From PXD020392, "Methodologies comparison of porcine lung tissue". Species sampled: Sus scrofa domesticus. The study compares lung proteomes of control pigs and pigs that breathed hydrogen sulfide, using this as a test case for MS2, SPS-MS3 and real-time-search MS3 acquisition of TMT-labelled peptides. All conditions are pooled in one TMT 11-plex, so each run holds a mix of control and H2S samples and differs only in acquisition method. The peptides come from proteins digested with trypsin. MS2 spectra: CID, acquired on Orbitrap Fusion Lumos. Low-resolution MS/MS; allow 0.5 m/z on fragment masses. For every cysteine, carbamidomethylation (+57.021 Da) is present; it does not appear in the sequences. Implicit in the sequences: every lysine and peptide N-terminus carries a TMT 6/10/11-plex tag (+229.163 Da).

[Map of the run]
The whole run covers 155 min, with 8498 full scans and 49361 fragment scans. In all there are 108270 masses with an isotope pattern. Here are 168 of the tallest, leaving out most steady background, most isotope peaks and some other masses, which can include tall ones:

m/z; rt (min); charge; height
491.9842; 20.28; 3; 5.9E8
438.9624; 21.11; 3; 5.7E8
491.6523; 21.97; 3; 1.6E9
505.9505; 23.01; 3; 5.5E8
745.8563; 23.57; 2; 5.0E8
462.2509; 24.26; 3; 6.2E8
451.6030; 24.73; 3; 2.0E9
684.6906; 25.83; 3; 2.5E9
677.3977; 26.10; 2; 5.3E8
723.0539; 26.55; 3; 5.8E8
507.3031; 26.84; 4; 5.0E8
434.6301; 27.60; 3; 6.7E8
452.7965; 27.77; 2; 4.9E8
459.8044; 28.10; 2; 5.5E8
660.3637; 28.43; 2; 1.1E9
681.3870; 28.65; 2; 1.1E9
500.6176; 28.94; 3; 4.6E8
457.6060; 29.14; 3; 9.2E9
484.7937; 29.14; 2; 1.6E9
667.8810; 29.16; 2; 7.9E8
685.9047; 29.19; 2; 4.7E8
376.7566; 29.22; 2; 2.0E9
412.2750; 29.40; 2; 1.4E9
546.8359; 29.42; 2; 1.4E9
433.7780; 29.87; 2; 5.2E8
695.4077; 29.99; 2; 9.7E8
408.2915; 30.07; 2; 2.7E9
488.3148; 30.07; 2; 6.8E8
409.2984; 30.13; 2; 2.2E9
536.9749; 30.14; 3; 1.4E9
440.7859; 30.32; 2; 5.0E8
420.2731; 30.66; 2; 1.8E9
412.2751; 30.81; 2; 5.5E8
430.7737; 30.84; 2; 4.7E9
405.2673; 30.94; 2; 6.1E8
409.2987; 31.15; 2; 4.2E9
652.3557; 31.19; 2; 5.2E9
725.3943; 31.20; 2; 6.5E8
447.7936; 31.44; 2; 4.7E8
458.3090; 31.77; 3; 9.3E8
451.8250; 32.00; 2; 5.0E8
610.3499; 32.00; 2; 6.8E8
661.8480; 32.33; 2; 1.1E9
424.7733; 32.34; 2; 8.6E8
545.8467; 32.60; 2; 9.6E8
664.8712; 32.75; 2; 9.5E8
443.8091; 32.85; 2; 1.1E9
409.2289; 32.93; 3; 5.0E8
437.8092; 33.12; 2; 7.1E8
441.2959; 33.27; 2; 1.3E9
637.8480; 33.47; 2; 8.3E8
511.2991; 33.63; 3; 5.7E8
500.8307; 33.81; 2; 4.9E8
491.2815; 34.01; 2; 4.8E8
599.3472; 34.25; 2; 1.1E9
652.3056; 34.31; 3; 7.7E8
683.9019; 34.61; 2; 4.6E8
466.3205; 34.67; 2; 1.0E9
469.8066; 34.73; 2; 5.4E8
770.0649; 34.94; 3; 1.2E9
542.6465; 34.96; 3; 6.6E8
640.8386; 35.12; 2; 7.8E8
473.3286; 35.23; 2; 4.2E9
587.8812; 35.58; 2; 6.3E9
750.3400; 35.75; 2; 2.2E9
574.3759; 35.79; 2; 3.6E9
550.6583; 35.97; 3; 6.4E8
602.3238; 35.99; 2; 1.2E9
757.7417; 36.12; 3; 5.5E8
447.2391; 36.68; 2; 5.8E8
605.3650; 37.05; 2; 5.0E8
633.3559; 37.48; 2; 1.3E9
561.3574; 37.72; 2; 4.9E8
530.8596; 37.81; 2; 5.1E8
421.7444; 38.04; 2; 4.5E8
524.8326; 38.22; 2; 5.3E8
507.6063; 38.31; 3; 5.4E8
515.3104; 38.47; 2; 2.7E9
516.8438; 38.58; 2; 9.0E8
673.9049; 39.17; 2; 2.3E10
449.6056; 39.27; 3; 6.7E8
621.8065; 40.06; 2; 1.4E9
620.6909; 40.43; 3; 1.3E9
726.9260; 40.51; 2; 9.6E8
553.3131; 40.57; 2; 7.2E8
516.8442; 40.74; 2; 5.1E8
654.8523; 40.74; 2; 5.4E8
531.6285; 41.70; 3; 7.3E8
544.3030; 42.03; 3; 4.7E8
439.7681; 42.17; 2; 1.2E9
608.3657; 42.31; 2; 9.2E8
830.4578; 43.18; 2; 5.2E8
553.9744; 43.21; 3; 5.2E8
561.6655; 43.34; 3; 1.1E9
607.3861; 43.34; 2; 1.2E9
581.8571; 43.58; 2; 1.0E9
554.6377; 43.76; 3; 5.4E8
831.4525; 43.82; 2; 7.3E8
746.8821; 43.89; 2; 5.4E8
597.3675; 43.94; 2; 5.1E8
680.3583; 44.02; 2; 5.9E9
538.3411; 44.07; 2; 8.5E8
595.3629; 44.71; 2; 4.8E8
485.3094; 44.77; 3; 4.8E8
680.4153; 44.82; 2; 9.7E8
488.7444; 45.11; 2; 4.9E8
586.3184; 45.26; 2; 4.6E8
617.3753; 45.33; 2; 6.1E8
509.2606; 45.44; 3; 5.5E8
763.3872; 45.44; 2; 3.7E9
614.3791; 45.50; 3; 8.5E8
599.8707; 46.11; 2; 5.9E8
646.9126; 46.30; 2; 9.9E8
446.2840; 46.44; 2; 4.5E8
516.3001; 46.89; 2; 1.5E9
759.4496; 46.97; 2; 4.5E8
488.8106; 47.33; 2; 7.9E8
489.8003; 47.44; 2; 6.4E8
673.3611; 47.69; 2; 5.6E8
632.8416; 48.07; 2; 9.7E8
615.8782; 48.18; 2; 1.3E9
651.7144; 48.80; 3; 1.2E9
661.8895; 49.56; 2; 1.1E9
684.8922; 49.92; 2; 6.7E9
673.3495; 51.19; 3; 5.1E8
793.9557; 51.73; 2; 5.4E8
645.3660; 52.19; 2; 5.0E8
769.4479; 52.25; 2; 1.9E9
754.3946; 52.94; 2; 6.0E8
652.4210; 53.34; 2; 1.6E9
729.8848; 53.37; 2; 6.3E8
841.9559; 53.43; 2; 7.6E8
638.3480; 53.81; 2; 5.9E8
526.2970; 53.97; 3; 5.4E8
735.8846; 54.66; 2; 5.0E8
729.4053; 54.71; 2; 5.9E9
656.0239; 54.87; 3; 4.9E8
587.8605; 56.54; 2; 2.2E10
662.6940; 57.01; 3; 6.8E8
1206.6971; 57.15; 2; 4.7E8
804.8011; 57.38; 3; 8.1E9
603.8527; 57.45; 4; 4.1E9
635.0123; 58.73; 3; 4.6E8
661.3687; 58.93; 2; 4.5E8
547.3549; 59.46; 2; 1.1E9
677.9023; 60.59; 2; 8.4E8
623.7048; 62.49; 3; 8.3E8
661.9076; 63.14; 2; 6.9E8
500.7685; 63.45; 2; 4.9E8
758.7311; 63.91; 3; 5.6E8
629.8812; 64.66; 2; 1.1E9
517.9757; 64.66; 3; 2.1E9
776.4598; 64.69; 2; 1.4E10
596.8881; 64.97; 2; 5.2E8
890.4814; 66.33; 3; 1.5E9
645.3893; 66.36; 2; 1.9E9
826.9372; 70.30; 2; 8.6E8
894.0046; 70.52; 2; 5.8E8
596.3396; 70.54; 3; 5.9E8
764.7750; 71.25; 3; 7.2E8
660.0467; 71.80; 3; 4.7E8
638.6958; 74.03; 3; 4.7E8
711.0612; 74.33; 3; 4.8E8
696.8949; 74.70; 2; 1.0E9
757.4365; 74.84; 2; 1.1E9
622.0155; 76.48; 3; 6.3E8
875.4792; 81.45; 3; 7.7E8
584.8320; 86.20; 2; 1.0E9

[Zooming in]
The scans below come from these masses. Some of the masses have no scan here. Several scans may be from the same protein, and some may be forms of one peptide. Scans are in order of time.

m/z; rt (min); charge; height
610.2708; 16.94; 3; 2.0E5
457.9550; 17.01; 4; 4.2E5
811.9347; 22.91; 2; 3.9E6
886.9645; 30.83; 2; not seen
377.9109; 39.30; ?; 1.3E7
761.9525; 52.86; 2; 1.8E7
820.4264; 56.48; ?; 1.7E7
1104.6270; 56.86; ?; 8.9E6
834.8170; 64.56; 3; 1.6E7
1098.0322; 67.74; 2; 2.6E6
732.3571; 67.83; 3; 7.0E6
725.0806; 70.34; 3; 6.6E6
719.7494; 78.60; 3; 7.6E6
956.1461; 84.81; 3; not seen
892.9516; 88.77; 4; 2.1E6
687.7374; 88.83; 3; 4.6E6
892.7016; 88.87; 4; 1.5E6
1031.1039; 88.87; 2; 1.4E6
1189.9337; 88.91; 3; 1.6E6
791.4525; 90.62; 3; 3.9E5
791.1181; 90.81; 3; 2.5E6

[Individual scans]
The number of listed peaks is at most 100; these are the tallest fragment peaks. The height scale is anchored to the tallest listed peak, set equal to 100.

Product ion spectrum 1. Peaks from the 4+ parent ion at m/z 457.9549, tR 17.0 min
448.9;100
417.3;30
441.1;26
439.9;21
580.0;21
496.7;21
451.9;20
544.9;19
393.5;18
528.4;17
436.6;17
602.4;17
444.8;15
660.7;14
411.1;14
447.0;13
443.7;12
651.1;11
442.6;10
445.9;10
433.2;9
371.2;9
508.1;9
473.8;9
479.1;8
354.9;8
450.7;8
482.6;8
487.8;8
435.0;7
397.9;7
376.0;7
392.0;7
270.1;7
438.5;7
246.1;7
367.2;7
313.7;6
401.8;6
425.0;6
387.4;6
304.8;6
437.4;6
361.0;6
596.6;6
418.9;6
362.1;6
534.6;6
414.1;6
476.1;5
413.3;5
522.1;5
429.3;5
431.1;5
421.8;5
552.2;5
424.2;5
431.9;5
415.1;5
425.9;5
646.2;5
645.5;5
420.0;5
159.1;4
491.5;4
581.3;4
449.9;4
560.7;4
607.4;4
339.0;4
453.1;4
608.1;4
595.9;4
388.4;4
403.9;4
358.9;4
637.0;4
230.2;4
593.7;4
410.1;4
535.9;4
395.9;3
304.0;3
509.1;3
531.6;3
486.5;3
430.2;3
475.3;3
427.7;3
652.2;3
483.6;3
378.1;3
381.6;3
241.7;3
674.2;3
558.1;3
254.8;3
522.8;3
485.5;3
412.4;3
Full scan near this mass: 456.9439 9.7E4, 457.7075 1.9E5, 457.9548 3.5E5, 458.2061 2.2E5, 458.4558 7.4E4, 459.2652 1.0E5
Leading candidate: HDGSN(+0.98)GGHWATSGCR (firm, 98%)
Source protein: Adhesion G protein-coupled receptor E5 (ADGRE5, A0A8D0S5B8)
Peak annotations: y(4) 479.1, y(5) 580.0, y(6) 651.1, y(10)++ 544.9, y(11)++ 602.4, b(1) 367.2, b(5)++ 371.2, b(8)++ 496.7, b(10)+++ 417.3, y(6) iso1 652.2

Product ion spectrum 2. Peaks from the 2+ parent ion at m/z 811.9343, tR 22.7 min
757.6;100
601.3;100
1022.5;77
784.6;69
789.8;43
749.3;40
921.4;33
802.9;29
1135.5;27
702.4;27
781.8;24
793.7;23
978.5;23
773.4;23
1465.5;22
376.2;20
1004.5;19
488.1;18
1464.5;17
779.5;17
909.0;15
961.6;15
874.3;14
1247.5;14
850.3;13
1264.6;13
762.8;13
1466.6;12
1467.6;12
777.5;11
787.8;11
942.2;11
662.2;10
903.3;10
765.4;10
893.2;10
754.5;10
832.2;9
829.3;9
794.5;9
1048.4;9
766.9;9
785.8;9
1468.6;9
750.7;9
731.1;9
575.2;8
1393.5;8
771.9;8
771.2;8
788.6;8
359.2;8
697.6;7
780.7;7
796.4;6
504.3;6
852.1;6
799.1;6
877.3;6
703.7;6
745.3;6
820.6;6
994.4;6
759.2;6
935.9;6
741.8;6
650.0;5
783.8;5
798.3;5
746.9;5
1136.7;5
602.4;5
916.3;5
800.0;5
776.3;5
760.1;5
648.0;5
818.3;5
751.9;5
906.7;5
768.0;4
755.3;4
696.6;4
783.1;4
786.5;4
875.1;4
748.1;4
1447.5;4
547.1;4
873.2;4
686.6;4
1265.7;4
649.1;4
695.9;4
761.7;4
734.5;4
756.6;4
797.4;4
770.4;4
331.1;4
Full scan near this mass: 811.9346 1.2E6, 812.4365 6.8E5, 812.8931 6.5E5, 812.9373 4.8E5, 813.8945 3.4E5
Leading candidate: EESSSTATPQK (firm, 99%)
Source protein: Protein PML (PML, A0A8D1QXE1)
Peak annotations: y(1) 376.2, y(2) 504.3, y(3) 601.3, y(4) 702.4, y(5) 773.4, y(6) 874.3, y(7) 961.6, y(8) 1048.4, y(9) 1135.5, y(10) 1264.6, b(2) 488.1, b(3) 575.2, b(4) 662.2, b(5) 749.3, b(6) 850.3, b(7) 921.4, b(8) 1022.5, b(10) 1247.5, b(6)-H2O 832.2, b(7)-H2O 903.3, b(8)-H2O 1004.5, a(1) 331.1, a(8) 994.4, precursor-H2O++ 802.9, y(3) iso1 602.4, y(6) iso1 875.1, y(9) iso1 1136.7, y(10) iso1 1265.7

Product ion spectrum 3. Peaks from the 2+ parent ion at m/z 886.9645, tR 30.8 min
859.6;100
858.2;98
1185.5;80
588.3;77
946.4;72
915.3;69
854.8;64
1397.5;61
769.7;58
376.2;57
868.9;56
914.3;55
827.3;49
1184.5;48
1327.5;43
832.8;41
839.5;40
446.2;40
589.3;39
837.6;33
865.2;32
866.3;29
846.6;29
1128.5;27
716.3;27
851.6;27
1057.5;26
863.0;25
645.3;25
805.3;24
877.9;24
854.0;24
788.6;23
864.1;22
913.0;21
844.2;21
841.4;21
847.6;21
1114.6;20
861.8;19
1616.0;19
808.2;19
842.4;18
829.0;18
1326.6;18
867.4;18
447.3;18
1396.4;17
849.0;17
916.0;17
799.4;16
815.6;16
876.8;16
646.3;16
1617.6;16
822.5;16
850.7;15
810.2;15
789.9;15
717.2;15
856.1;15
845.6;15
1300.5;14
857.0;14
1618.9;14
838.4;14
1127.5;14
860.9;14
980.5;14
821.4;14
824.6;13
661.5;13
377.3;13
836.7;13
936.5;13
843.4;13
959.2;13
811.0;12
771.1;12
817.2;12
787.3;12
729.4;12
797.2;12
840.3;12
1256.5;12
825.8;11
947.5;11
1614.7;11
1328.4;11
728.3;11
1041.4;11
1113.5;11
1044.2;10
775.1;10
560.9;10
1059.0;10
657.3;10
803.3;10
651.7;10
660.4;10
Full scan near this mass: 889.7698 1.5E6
Leading candidate: TDAAGPGDAAGAPDK picked at isotope +1 (firm, 99%)
Source protein: FHA domain-containing protein (A0A8D0SFN1)
Peak annotations: y(1) 376.2, y(3) 588.3, y(5) 716.3, y(6) 787.3, y(10) 1127.5, y(11) 1184.5, y(13) 1326.6, b(2) 446.2, b(5) 645.3, b(7) 799.4, b(8) 914.3, b(11) 1113.5, y(7)-NH3 841.4, y(1) iso1 377.3, y(3) iso1 589.3, y(5) iso1 717.2

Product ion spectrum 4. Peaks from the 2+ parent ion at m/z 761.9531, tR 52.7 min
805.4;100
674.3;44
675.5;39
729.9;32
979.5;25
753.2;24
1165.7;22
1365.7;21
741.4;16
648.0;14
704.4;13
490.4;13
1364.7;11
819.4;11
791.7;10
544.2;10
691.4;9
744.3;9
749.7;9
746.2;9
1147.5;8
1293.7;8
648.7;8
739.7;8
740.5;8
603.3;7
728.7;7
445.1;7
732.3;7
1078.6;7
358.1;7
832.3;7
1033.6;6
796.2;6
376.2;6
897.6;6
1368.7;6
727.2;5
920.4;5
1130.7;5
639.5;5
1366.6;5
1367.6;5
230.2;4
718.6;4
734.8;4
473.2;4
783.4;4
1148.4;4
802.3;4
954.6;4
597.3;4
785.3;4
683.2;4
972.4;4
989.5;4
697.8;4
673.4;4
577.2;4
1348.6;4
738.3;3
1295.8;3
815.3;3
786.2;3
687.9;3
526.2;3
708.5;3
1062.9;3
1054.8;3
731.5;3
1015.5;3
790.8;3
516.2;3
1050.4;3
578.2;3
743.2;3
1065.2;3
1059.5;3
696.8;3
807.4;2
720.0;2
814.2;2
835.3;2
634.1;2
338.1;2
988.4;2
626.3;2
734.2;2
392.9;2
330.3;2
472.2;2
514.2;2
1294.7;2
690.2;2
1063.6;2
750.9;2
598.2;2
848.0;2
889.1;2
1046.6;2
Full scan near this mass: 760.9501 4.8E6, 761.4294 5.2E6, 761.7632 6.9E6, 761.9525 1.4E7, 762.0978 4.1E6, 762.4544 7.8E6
Leading candidate: QSVFQTLNK (firm, 99%)
Source protein: Monocarboxylate transporter 1 (SMCT1, B2CZF5)
Peak annotations: y(1) 376.2, y(3) 603.3, y(4) 704.4, y(6) 979.5, y(7) 1078.6, y(8) 1165.7, b(1) 358.1, b(3) 544.2, b(4) 691.4, b(5) 819.4, b(6) 920.4, b(7) 1033.6, b(8) 1147.5, y(2)-NH3 473.2, b(4)-H2O 673.4, b(4)-NH3 674.3, b(7)-H2O 1015.5, a(1) 330.3, a(3) 516.2, y(2) or y(6)++ 490.4, precursor-H2O++ 753.2, b(8) iso1 1148.4

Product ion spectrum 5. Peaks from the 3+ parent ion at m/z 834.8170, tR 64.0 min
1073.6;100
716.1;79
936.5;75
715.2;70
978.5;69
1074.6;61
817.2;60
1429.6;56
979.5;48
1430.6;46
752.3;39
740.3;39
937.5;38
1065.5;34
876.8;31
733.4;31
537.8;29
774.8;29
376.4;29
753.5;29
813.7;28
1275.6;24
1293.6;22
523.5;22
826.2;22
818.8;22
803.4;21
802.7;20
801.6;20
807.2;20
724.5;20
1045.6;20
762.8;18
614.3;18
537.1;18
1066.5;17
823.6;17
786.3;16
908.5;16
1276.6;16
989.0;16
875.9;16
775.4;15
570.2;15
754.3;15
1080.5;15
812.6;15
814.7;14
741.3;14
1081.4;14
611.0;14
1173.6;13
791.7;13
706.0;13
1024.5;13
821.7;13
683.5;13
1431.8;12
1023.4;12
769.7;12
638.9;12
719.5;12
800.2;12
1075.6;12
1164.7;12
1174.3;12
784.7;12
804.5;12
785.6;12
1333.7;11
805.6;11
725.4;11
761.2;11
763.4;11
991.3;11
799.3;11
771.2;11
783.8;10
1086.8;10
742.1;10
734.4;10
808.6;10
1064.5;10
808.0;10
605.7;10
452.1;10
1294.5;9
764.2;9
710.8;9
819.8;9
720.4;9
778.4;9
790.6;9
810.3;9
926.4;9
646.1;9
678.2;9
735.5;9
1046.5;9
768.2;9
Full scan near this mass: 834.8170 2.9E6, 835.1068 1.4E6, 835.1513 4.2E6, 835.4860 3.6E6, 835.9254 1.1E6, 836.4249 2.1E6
Leading candidate: IINLGPVHPGPLSPEPQPVGVR (firm, 99%)
Source protein: Phosphatidylinositol-4,5-bisphosphate 4-phosphatase (A0A4X1UVA9)
Peak annotations: y(7) 752.3, y(9) 978.5, y(10) 1065.5, y(12) 1275.6, y(14) 1429.6, y(14)++ 715.2, y(15)++ 783.8, y(20)++ 1024.5, y(21)++ 1080.5, b(4) 683.5, b(5) 740.3, b(7) 936.5, b(8) 1073.6, b(10)++ 614.3, b(12)++ 719.5, b(15)++ 875.9, b(19)++ 1086.8, b(21)++ 1164.7, a(8) 1045.6, b(5) iso1 741.3, b(7) iso1 937.5, y(9) iso1 979.5, y(10) iso1 1066.5, b(8) iso1 1074.6, y(12) iso1 1276.6, y(14) iso1 1430.6

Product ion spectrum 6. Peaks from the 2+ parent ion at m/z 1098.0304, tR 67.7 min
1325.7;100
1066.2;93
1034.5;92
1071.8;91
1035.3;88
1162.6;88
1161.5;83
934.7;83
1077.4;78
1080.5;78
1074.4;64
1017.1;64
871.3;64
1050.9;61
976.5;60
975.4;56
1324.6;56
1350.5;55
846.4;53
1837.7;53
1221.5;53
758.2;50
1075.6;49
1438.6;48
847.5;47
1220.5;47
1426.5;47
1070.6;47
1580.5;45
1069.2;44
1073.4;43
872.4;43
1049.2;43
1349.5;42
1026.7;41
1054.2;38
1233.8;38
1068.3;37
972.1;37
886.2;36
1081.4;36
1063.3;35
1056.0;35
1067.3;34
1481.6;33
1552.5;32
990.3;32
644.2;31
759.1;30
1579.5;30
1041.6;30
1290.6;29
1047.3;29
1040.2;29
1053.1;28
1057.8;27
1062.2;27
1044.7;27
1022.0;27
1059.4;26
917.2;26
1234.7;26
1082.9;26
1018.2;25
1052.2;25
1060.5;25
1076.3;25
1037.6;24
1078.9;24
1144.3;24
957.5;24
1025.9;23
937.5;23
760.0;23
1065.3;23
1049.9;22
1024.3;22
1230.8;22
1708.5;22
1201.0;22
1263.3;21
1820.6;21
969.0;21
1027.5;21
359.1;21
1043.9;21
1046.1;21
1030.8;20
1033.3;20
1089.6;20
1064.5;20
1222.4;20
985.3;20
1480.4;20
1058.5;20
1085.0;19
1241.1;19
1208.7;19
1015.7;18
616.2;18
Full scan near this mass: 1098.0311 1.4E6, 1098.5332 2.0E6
Leading candidate: EGGGNNLYGEEMVQALER (firm, 99%)
Source protein: Glutathione synthetase (A0A4X1T8D9)
Peak annotations: y(5) 616.2, y(7) 846.4, y(8) 975.4, y(10) 1161.5, y(11) 1324.6, b(1) 359.1, b(5) 644.2, b(6) 758.2, b(7) 871.3, b(8) 1034.5, b(10) 1220.5, b(11) 1349.5, b(6) iso1 759.1, b(7) iso1 872.4

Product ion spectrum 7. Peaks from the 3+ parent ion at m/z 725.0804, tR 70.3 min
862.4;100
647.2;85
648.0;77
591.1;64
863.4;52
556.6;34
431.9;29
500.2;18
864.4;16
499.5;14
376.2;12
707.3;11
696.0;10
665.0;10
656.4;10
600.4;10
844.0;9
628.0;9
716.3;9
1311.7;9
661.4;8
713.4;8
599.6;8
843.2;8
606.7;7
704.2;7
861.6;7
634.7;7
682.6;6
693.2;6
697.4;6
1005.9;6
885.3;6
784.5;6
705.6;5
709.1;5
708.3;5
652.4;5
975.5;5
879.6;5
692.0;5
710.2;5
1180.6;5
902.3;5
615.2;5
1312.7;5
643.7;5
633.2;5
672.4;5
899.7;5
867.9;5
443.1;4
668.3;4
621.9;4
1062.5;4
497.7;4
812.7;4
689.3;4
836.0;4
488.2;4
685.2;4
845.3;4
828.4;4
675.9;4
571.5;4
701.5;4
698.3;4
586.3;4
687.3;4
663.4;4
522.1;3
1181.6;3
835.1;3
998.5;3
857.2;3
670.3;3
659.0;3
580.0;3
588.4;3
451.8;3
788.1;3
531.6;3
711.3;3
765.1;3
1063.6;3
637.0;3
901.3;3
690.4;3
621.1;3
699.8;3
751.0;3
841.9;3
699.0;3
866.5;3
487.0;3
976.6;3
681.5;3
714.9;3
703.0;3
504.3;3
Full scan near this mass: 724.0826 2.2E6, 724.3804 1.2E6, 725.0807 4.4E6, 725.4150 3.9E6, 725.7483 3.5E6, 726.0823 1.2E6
Leading candidate: SDPTVVGILSIPNM(+15.99)QK (firm, 99%)
Source protein: Adhesion G protein-coupled receptor E5 (ADGRE5, A0A8D0S5B8)
Peak annotations: y(1) 376.2, y(2) 504.3, y(5) 862.4, y(6) 975.5, y(7) 1062.5, b(6) 828.4, b(7) 885.3, b(8) 998.5, b(8)++ 500.2, b(9)++ 556.6, b(10)++ 599.6, b(11) 1311.7, b(11)++ 656.4, b(10)-H2O++ 591.1, b(11)-H2O++ 647.2, b(12)-H2O++ 696.0, y(5)++ or b(2) 431.9, y(5) iso1 863.4, y(6) iso1 976.6, y(7) iso1 1063.6, b(11) iso1 1312.7

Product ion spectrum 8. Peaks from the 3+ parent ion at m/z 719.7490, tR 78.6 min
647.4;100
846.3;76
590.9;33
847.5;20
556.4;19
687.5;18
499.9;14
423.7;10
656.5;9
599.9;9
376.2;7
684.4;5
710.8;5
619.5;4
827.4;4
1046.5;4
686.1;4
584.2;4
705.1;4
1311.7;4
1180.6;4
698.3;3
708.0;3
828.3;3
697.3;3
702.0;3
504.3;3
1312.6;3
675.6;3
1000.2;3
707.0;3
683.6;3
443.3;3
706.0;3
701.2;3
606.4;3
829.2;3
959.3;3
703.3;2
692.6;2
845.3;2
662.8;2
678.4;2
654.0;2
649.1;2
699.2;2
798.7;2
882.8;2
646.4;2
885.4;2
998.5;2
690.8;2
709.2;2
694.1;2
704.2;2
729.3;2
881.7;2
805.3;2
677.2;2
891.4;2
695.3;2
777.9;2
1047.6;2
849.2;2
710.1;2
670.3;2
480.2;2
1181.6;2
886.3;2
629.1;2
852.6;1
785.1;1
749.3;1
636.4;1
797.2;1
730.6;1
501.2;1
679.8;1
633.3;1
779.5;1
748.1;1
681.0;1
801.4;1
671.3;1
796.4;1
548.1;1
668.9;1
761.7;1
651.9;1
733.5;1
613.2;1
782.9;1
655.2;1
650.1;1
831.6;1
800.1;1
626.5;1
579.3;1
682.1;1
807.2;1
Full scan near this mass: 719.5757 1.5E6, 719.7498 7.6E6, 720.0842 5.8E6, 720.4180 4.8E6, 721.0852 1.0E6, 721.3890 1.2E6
Relative to scan 7, this peptide measures about 15.99 Da lighter. Shared peaks include that scan's b(7), b(8)++, b(9)++, b(10)++, b(11), y(1) and y(2). Shifted by that mass: scan 7's y(5) to 846.3, y(7) to 1046.5.
Leading candidate: SDPTVVGILSIPNMQK (firm, 99%)
Source protein: Adhesion G protein-coupled receptor E5 (ADGRE5, A0A8D0S5B8)
Peak annotations: y(1) 376.2, y(2) 504.3, y(5) 846.3, y(5)++ 423.7, y(7) 1046.5, b(7) 885.4, b(8)++ 499.9, b(9)++ 556.4, b(10)++ 599.9, b(11) 1311.7, b(14)++ 827.4, b(10)-H2O 1180.6, b(10)-H2O++ 590.9, b(11)-H2O++ 647.4, b(11)++ or y(10)-H2O++ 656.5, y(5) iso1 847.5, y(7) iso1 1047.6, b(10)-H2O iso1 1181.6

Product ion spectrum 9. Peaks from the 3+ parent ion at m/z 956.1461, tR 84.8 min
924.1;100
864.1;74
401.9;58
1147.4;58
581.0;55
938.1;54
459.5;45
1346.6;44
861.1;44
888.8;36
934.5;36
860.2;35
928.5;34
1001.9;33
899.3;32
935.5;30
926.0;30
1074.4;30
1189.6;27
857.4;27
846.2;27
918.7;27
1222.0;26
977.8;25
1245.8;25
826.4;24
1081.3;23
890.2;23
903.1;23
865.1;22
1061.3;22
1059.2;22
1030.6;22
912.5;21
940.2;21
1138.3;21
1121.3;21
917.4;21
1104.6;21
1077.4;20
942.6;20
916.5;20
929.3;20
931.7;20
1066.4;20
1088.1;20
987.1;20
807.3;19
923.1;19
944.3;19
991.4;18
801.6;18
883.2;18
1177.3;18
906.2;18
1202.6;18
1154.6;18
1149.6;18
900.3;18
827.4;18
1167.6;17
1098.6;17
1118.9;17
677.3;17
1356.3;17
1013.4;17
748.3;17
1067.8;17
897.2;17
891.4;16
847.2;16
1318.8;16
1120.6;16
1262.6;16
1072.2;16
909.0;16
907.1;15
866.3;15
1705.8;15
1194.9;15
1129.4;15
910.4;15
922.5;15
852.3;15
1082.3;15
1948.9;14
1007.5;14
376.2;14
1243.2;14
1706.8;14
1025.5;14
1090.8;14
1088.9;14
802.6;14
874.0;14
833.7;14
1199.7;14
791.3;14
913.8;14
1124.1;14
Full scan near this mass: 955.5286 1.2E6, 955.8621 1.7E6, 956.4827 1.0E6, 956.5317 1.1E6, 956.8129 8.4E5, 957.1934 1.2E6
Leading candidate: GQVYAWGLDSDGQLGLLGTEECIR (good, 90%)
Source protein: Probable E3 ubiquitin-protein ligase HERC4 (HERC4, A0A4X1TRM7)
Peak annotations: y(6) 807.3, y(7) 864.1, y(10) 1147.4, y(17)++ 938.1, y(21)++ 1177.3, b(4) 677.3, b(5) 748.3, b(6) 934.5, b(7) 991.4, b(8) 1104.6, b(14)++ 860.2, b(15)++ 888.8, b(17)++ 1001.9, b(18)++ 1030.6, b(19)++ 1081.3, b(23)++ 1346.6, y(10)-H2O 1129.4, b(6)-H2O 916.5, b(6)-NH3 917.4, y(7) iso1 865.1

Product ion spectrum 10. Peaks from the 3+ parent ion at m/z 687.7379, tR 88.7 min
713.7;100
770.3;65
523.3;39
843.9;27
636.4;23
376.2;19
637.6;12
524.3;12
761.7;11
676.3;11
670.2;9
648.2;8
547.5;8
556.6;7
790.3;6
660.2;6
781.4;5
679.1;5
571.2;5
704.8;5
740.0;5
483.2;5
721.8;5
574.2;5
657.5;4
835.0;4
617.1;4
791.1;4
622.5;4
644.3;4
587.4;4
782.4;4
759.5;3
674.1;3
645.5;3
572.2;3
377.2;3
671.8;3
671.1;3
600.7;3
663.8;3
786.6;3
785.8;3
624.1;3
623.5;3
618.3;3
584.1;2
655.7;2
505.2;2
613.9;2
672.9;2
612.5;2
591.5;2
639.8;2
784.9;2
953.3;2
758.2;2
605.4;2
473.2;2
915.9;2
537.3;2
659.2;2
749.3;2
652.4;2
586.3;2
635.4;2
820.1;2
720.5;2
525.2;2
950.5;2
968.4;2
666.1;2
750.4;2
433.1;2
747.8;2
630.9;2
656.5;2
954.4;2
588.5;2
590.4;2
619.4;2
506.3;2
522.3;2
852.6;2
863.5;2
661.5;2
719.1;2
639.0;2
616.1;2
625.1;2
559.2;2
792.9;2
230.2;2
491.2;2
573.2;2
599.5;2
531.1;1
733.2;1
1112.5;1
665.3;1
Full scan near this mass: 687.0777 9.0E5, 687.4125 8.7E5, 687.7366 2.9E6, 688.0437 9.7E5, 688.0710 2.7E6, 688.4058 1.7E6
Leading candidate: LDLPIGDSASNLLFK (good, 90%)
Source protein: CTP synthase (A0A480V5L5)
Peak annotations: y(1) 376.2, y(2) 523.3, y(3) 636.4, b(3) 571.2, b(5) 781.4, b(12)++ 713.7, b(13)++ 770.3, b(14)++ 843.9, b(9)-H2O++ 547.5, b(11)-H2O++ or b(11)-NH3++ 648.2, y(1) iso1 377.2, y(2) iso1 524.3

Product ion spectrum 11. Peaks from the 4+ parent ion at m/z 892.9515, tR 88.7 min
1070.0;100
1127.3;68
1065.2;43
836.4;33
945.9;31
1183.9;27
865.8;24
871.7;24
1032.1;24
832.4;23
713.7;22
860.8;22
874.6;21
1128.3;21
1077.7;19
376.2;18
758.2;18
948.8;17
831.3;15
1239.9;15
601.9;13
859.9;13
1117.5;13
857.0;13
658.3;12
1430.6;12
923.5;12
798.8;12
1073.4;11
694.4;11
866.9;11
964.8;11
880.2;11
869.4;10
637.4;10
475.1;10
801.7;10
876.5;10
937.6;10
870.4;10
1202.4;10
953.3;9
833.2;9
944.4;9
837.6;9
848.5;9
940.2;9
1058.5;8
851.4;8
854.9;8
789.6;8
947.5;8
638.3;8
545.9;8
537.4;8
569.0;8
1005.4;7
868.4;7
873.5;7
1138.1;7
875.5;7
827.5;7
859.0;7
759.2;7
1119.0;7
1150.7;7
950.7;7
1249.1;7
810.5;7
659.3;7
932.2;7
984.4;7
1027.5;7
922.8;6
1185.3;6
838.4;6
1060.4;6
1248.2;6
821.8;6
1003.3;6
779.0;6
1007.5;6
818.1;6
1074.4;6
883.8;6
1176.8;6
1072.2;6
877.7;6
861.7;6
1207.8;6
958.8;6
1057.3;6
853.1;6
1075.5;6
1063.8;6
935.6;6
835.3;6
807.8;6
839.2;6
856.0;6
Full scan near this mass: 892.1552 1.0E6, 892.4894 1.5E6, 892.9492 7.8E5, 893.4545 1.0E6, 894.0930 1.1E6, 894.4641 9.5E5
Leading candidate: EGNEVEGEELDPLDAYMEEVKEEVK picked at isotope +1 (firm, 99%)
Source protein: Probable ATP-dependent RNA helicase DDX46 (DDX46, A0A8D1A979)
Peak annotations: y(1) 376.2, y(2) 475.1, y(10)++ 871.7, y(14)++ 1070.0, y(14)+++ 713.7, y(15)++ 1127.3, y(16)++ 1183.9, y(17)++ 1248.2, b(7) 944.4, b(8) 1073.4, b(9) 1202.4, b(11) 1430.6, b(6)-H2O or b(14)-H2O++ 869.4, b(8) iso1 1074.4

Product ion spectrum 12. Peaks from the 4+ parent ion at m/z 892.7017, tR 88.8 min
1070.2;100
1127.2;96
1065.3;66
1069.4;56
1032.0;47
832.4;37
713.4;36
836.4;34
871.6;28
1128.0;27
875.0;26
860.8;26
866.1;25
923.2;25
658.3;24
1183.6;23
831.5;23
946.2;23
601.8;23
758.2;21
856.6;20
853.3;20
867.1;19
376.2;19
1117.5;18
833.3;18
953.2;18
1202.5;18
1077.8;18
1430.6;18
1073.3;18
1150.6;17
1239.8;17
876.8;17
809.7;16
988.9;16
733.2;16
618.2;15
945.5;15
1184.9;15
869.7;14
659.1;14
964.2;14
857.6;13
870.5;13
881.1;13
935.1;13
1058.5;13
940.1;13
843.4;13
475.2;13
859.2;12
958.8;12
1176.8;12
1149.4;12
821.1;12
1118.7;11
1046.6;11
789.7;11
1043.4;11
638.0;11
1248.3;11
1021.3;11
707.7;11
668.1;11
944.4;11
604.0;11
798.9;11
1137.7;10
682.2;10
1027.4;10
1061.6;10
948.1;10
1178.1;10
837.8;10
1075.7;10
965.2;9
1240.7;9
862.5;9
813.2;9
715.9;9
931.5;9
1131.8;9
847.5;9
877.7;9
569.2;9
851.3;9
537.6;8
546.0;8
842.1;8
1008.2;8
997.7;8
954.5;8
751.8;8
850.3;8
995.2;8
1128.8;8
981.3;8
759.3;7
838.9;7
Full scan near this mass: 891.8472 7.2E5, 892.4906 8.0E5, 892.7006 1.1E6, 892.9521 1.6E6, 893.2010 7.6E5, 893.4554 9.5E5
Leading candidate: EGNEVEGEELDPLDAYMEEVKEEVK (firm, 99%)
Source protein: Probable ATP-dependent RNA helicase DDX46 (DDX46, A0A8D1A979)
Peak annotations: y(1) 376.2, y(2) 475.2, y(13)++ 1021.3, y(14)++ 1069.4, y(14)+++ 713.4, y(15)++ 1127.2, y(16)++ 1183.6, y(17)++ 1248.3, y(17)+++ 832.4, b(7) 944.4, b(8) 1073.3, b(9) 1202.5, b(11) 1430.6, b(13)++ 821.1

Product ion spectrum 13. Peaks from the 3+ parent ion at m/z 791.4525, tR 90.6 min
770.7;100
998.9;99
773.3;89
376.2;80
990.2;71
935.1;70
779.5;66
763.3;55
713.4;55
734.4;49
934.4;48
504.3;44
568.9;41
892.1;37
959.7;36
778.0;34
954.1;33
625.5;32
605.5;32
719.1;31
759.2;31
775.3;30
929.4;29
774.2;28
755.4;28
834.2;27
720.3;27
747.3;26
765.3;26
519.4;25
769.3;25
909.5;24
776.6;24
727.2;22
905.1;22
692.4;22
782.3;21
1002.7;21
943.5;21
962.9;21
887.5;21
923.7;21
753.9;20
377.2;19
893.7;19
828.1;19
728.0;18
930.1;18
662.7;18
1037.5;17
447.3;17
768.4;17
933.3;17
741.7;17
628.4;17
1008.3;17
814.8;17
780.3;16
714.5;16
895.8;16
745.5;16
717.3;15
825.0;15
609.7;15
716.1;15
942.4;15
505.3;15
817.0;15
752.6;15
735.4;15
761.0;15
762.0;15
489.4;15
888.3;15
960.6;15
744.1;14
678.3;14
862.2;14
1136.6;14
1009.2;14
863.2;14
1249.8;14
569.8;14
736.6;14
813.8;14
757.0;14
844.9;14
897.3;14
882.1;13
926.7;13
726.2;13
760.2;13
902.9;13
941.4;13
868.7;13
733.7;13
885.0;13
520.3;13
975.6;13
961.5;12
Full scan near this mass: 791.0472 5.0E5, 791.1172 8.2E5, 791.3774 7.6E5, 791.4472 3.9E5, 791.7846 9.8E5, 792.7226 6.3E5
Leading candidate: ISLGLPVGAVINCADNTAK picked at isotope +1 (firm, 99%)
Source protein: Large ribosomal subunit protein uL14 (SPMAP1, A0A8D0SG73)
Peak annotations: y(1) 376.2, y(2) 447.3, b(5) 713.4, b(7) 909.5, b(9) 1037.5, b(9)++ 519.4, b(10) 1136.6, b(10)++ 568.9, b(11) 1249.8, b(11)++ 625.5, b(18)++ 998.9, b(17)-H2O++ 954.1, y(1) iso1 377.2, b(5) iso1 714.5

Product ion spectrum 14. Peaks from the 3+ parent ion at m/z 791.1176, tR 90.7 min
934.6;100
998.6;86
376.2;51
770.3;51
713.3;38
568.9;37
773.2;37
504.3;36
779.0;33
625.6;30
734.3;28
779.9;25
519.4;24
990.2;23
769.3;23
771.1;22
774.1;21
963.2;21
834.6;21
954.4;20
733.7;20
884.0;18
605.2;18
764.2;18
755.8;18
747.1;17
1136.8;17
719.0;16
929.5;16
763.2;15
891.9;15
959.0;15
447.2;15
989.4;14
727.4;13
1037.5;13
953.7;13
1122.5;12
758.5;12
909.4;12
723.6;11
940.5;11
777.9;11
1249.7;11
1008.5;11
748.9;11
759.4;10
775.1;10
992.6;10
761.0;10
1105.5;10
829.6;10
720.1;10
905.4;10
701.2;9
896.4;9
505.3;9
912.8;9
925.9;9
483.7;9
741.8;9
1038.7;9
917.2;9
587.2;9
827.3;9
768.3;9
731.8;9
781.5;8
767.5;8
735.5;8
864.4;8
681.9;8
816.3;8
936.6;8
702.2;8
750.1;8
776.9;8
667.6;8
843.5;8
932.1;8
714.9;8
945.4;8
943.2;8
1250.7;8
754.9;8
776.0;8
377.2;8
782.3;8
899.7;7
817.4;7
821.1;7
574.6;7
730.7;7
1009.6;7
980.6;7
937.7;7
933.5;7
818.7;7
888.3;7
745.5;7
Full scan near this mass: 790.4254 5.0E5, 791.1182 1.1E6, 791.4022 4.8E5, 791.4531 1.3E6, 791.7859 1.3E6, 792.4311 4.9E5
Leading candidate: ISLGLPVGAVINCADNTAK (firm, 99%)
Source protein: Large ribosomal subunit protein uL14 (SPMAP1, A0A8D0SG73)
Peak annotations: y(1) 376.2, y(2) 447.2, y(7) 1008.5, y(8) 1122.5, y(12)++ 731.8, y(13)++ 781.5, b(5) 713.3, b(9) 1037.5, b(9)++ 519.4, b(10) 1136.8, b(10)++ 568.9, b(11) 1249.7, b(11)++ 625.6, b(18)++ 998.6, y(1) iso1 377.2, y(7) iso1 1009.6, b(9) iso1 1038.7, b(11) iso1 1250.7

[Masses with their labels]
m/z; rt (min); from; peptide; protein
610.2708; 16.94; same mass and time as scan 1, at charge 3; HDGSN(+0.98)GGHWATSGCR; ADGRE5
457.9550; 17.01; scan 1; HDGSN(+0.98)GGHWATSGCR; ADGRE5
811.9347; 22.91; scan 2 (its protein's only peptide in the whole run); EESSSTATPQK; PML (rests on one peptide)
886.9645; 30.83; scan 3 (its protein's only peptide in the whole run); TDAAGPGDAAGAPDK picked at isotope +1; FHA domain-containing protein (A0A8D0SFN1) (rests on one peptide)
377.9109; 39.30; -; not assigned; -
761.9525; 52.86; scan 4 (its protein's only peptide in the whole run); QSVFQTLNK; SMCT1 (rests on one peptide)
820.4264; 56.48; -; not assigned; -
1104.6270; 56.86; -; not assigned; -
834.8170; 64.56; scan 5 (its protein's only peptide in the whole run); IINLGPVHPGPLSPEPQPVGVR; Phosphatidylinositol-4,5-bisphosphate 4-phosphatase (A0A4X1UVA9) (rests on one peptide)
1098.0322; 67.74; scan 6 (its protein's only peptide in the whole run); EGGGNNLYGEEMVQALER; Glutathione synthetase (A0A4X1T8D9) (rests on one peptide)
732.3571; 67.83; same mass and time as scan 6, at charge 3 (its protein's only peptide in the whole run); EGGGNNLYGEEMVQALER; Glutathione synthetase (A0A4X1T8D9) (rests on one peptide)
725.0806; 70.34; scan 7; SDPTVVGILSIPNM(+15.99)QK; ADGRE5
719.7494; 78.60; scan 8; SDPTVVGILSIPNMQK; ADGRE5
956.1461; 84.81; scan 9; GQVYAWGLDSDGQLGLLGTEECIR; HERC4
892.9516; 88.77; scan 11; EGNEVEGEELDPLDAYMEEVKEEVK picked at isotope +1; DDX46
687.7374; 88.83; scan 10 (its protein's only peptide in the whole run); LDLPIGDSASNLLFK; CTP synthase (A0A480V5L5) (rests on one peptide)
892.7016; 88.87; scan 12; EGNEVEGEELDPLDAYMEEVKEEVK; DDX46
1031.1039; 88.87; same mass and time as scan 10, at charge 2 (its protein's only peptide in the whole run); LDLPIGDSASNLLFK; CTP synthase (A0A480V5L5) (rests on one peptide)
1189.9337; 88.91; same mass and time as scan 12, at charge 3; EGNEVEGEELDPLDAYMEEVKEEVK; DDX46
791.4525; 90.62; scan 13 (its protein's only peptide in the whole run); ISLGLPVGAVINCADNTAK picked at isotope +1; SPMAP1 (rests on one peptide)
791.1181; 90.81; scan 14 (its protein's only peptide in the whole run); ISLGLPVGAVINCADNTAK; SPMAP1 (rests on one peptide)

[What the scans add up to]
- Scans 1, 7 and 8: 2 peptides of Adhesion G protein-coupled receptor E5 (ADGRE5, A0A8D0S5B8). These scans cover residues 492-507 and 589-603 of its 928 residues.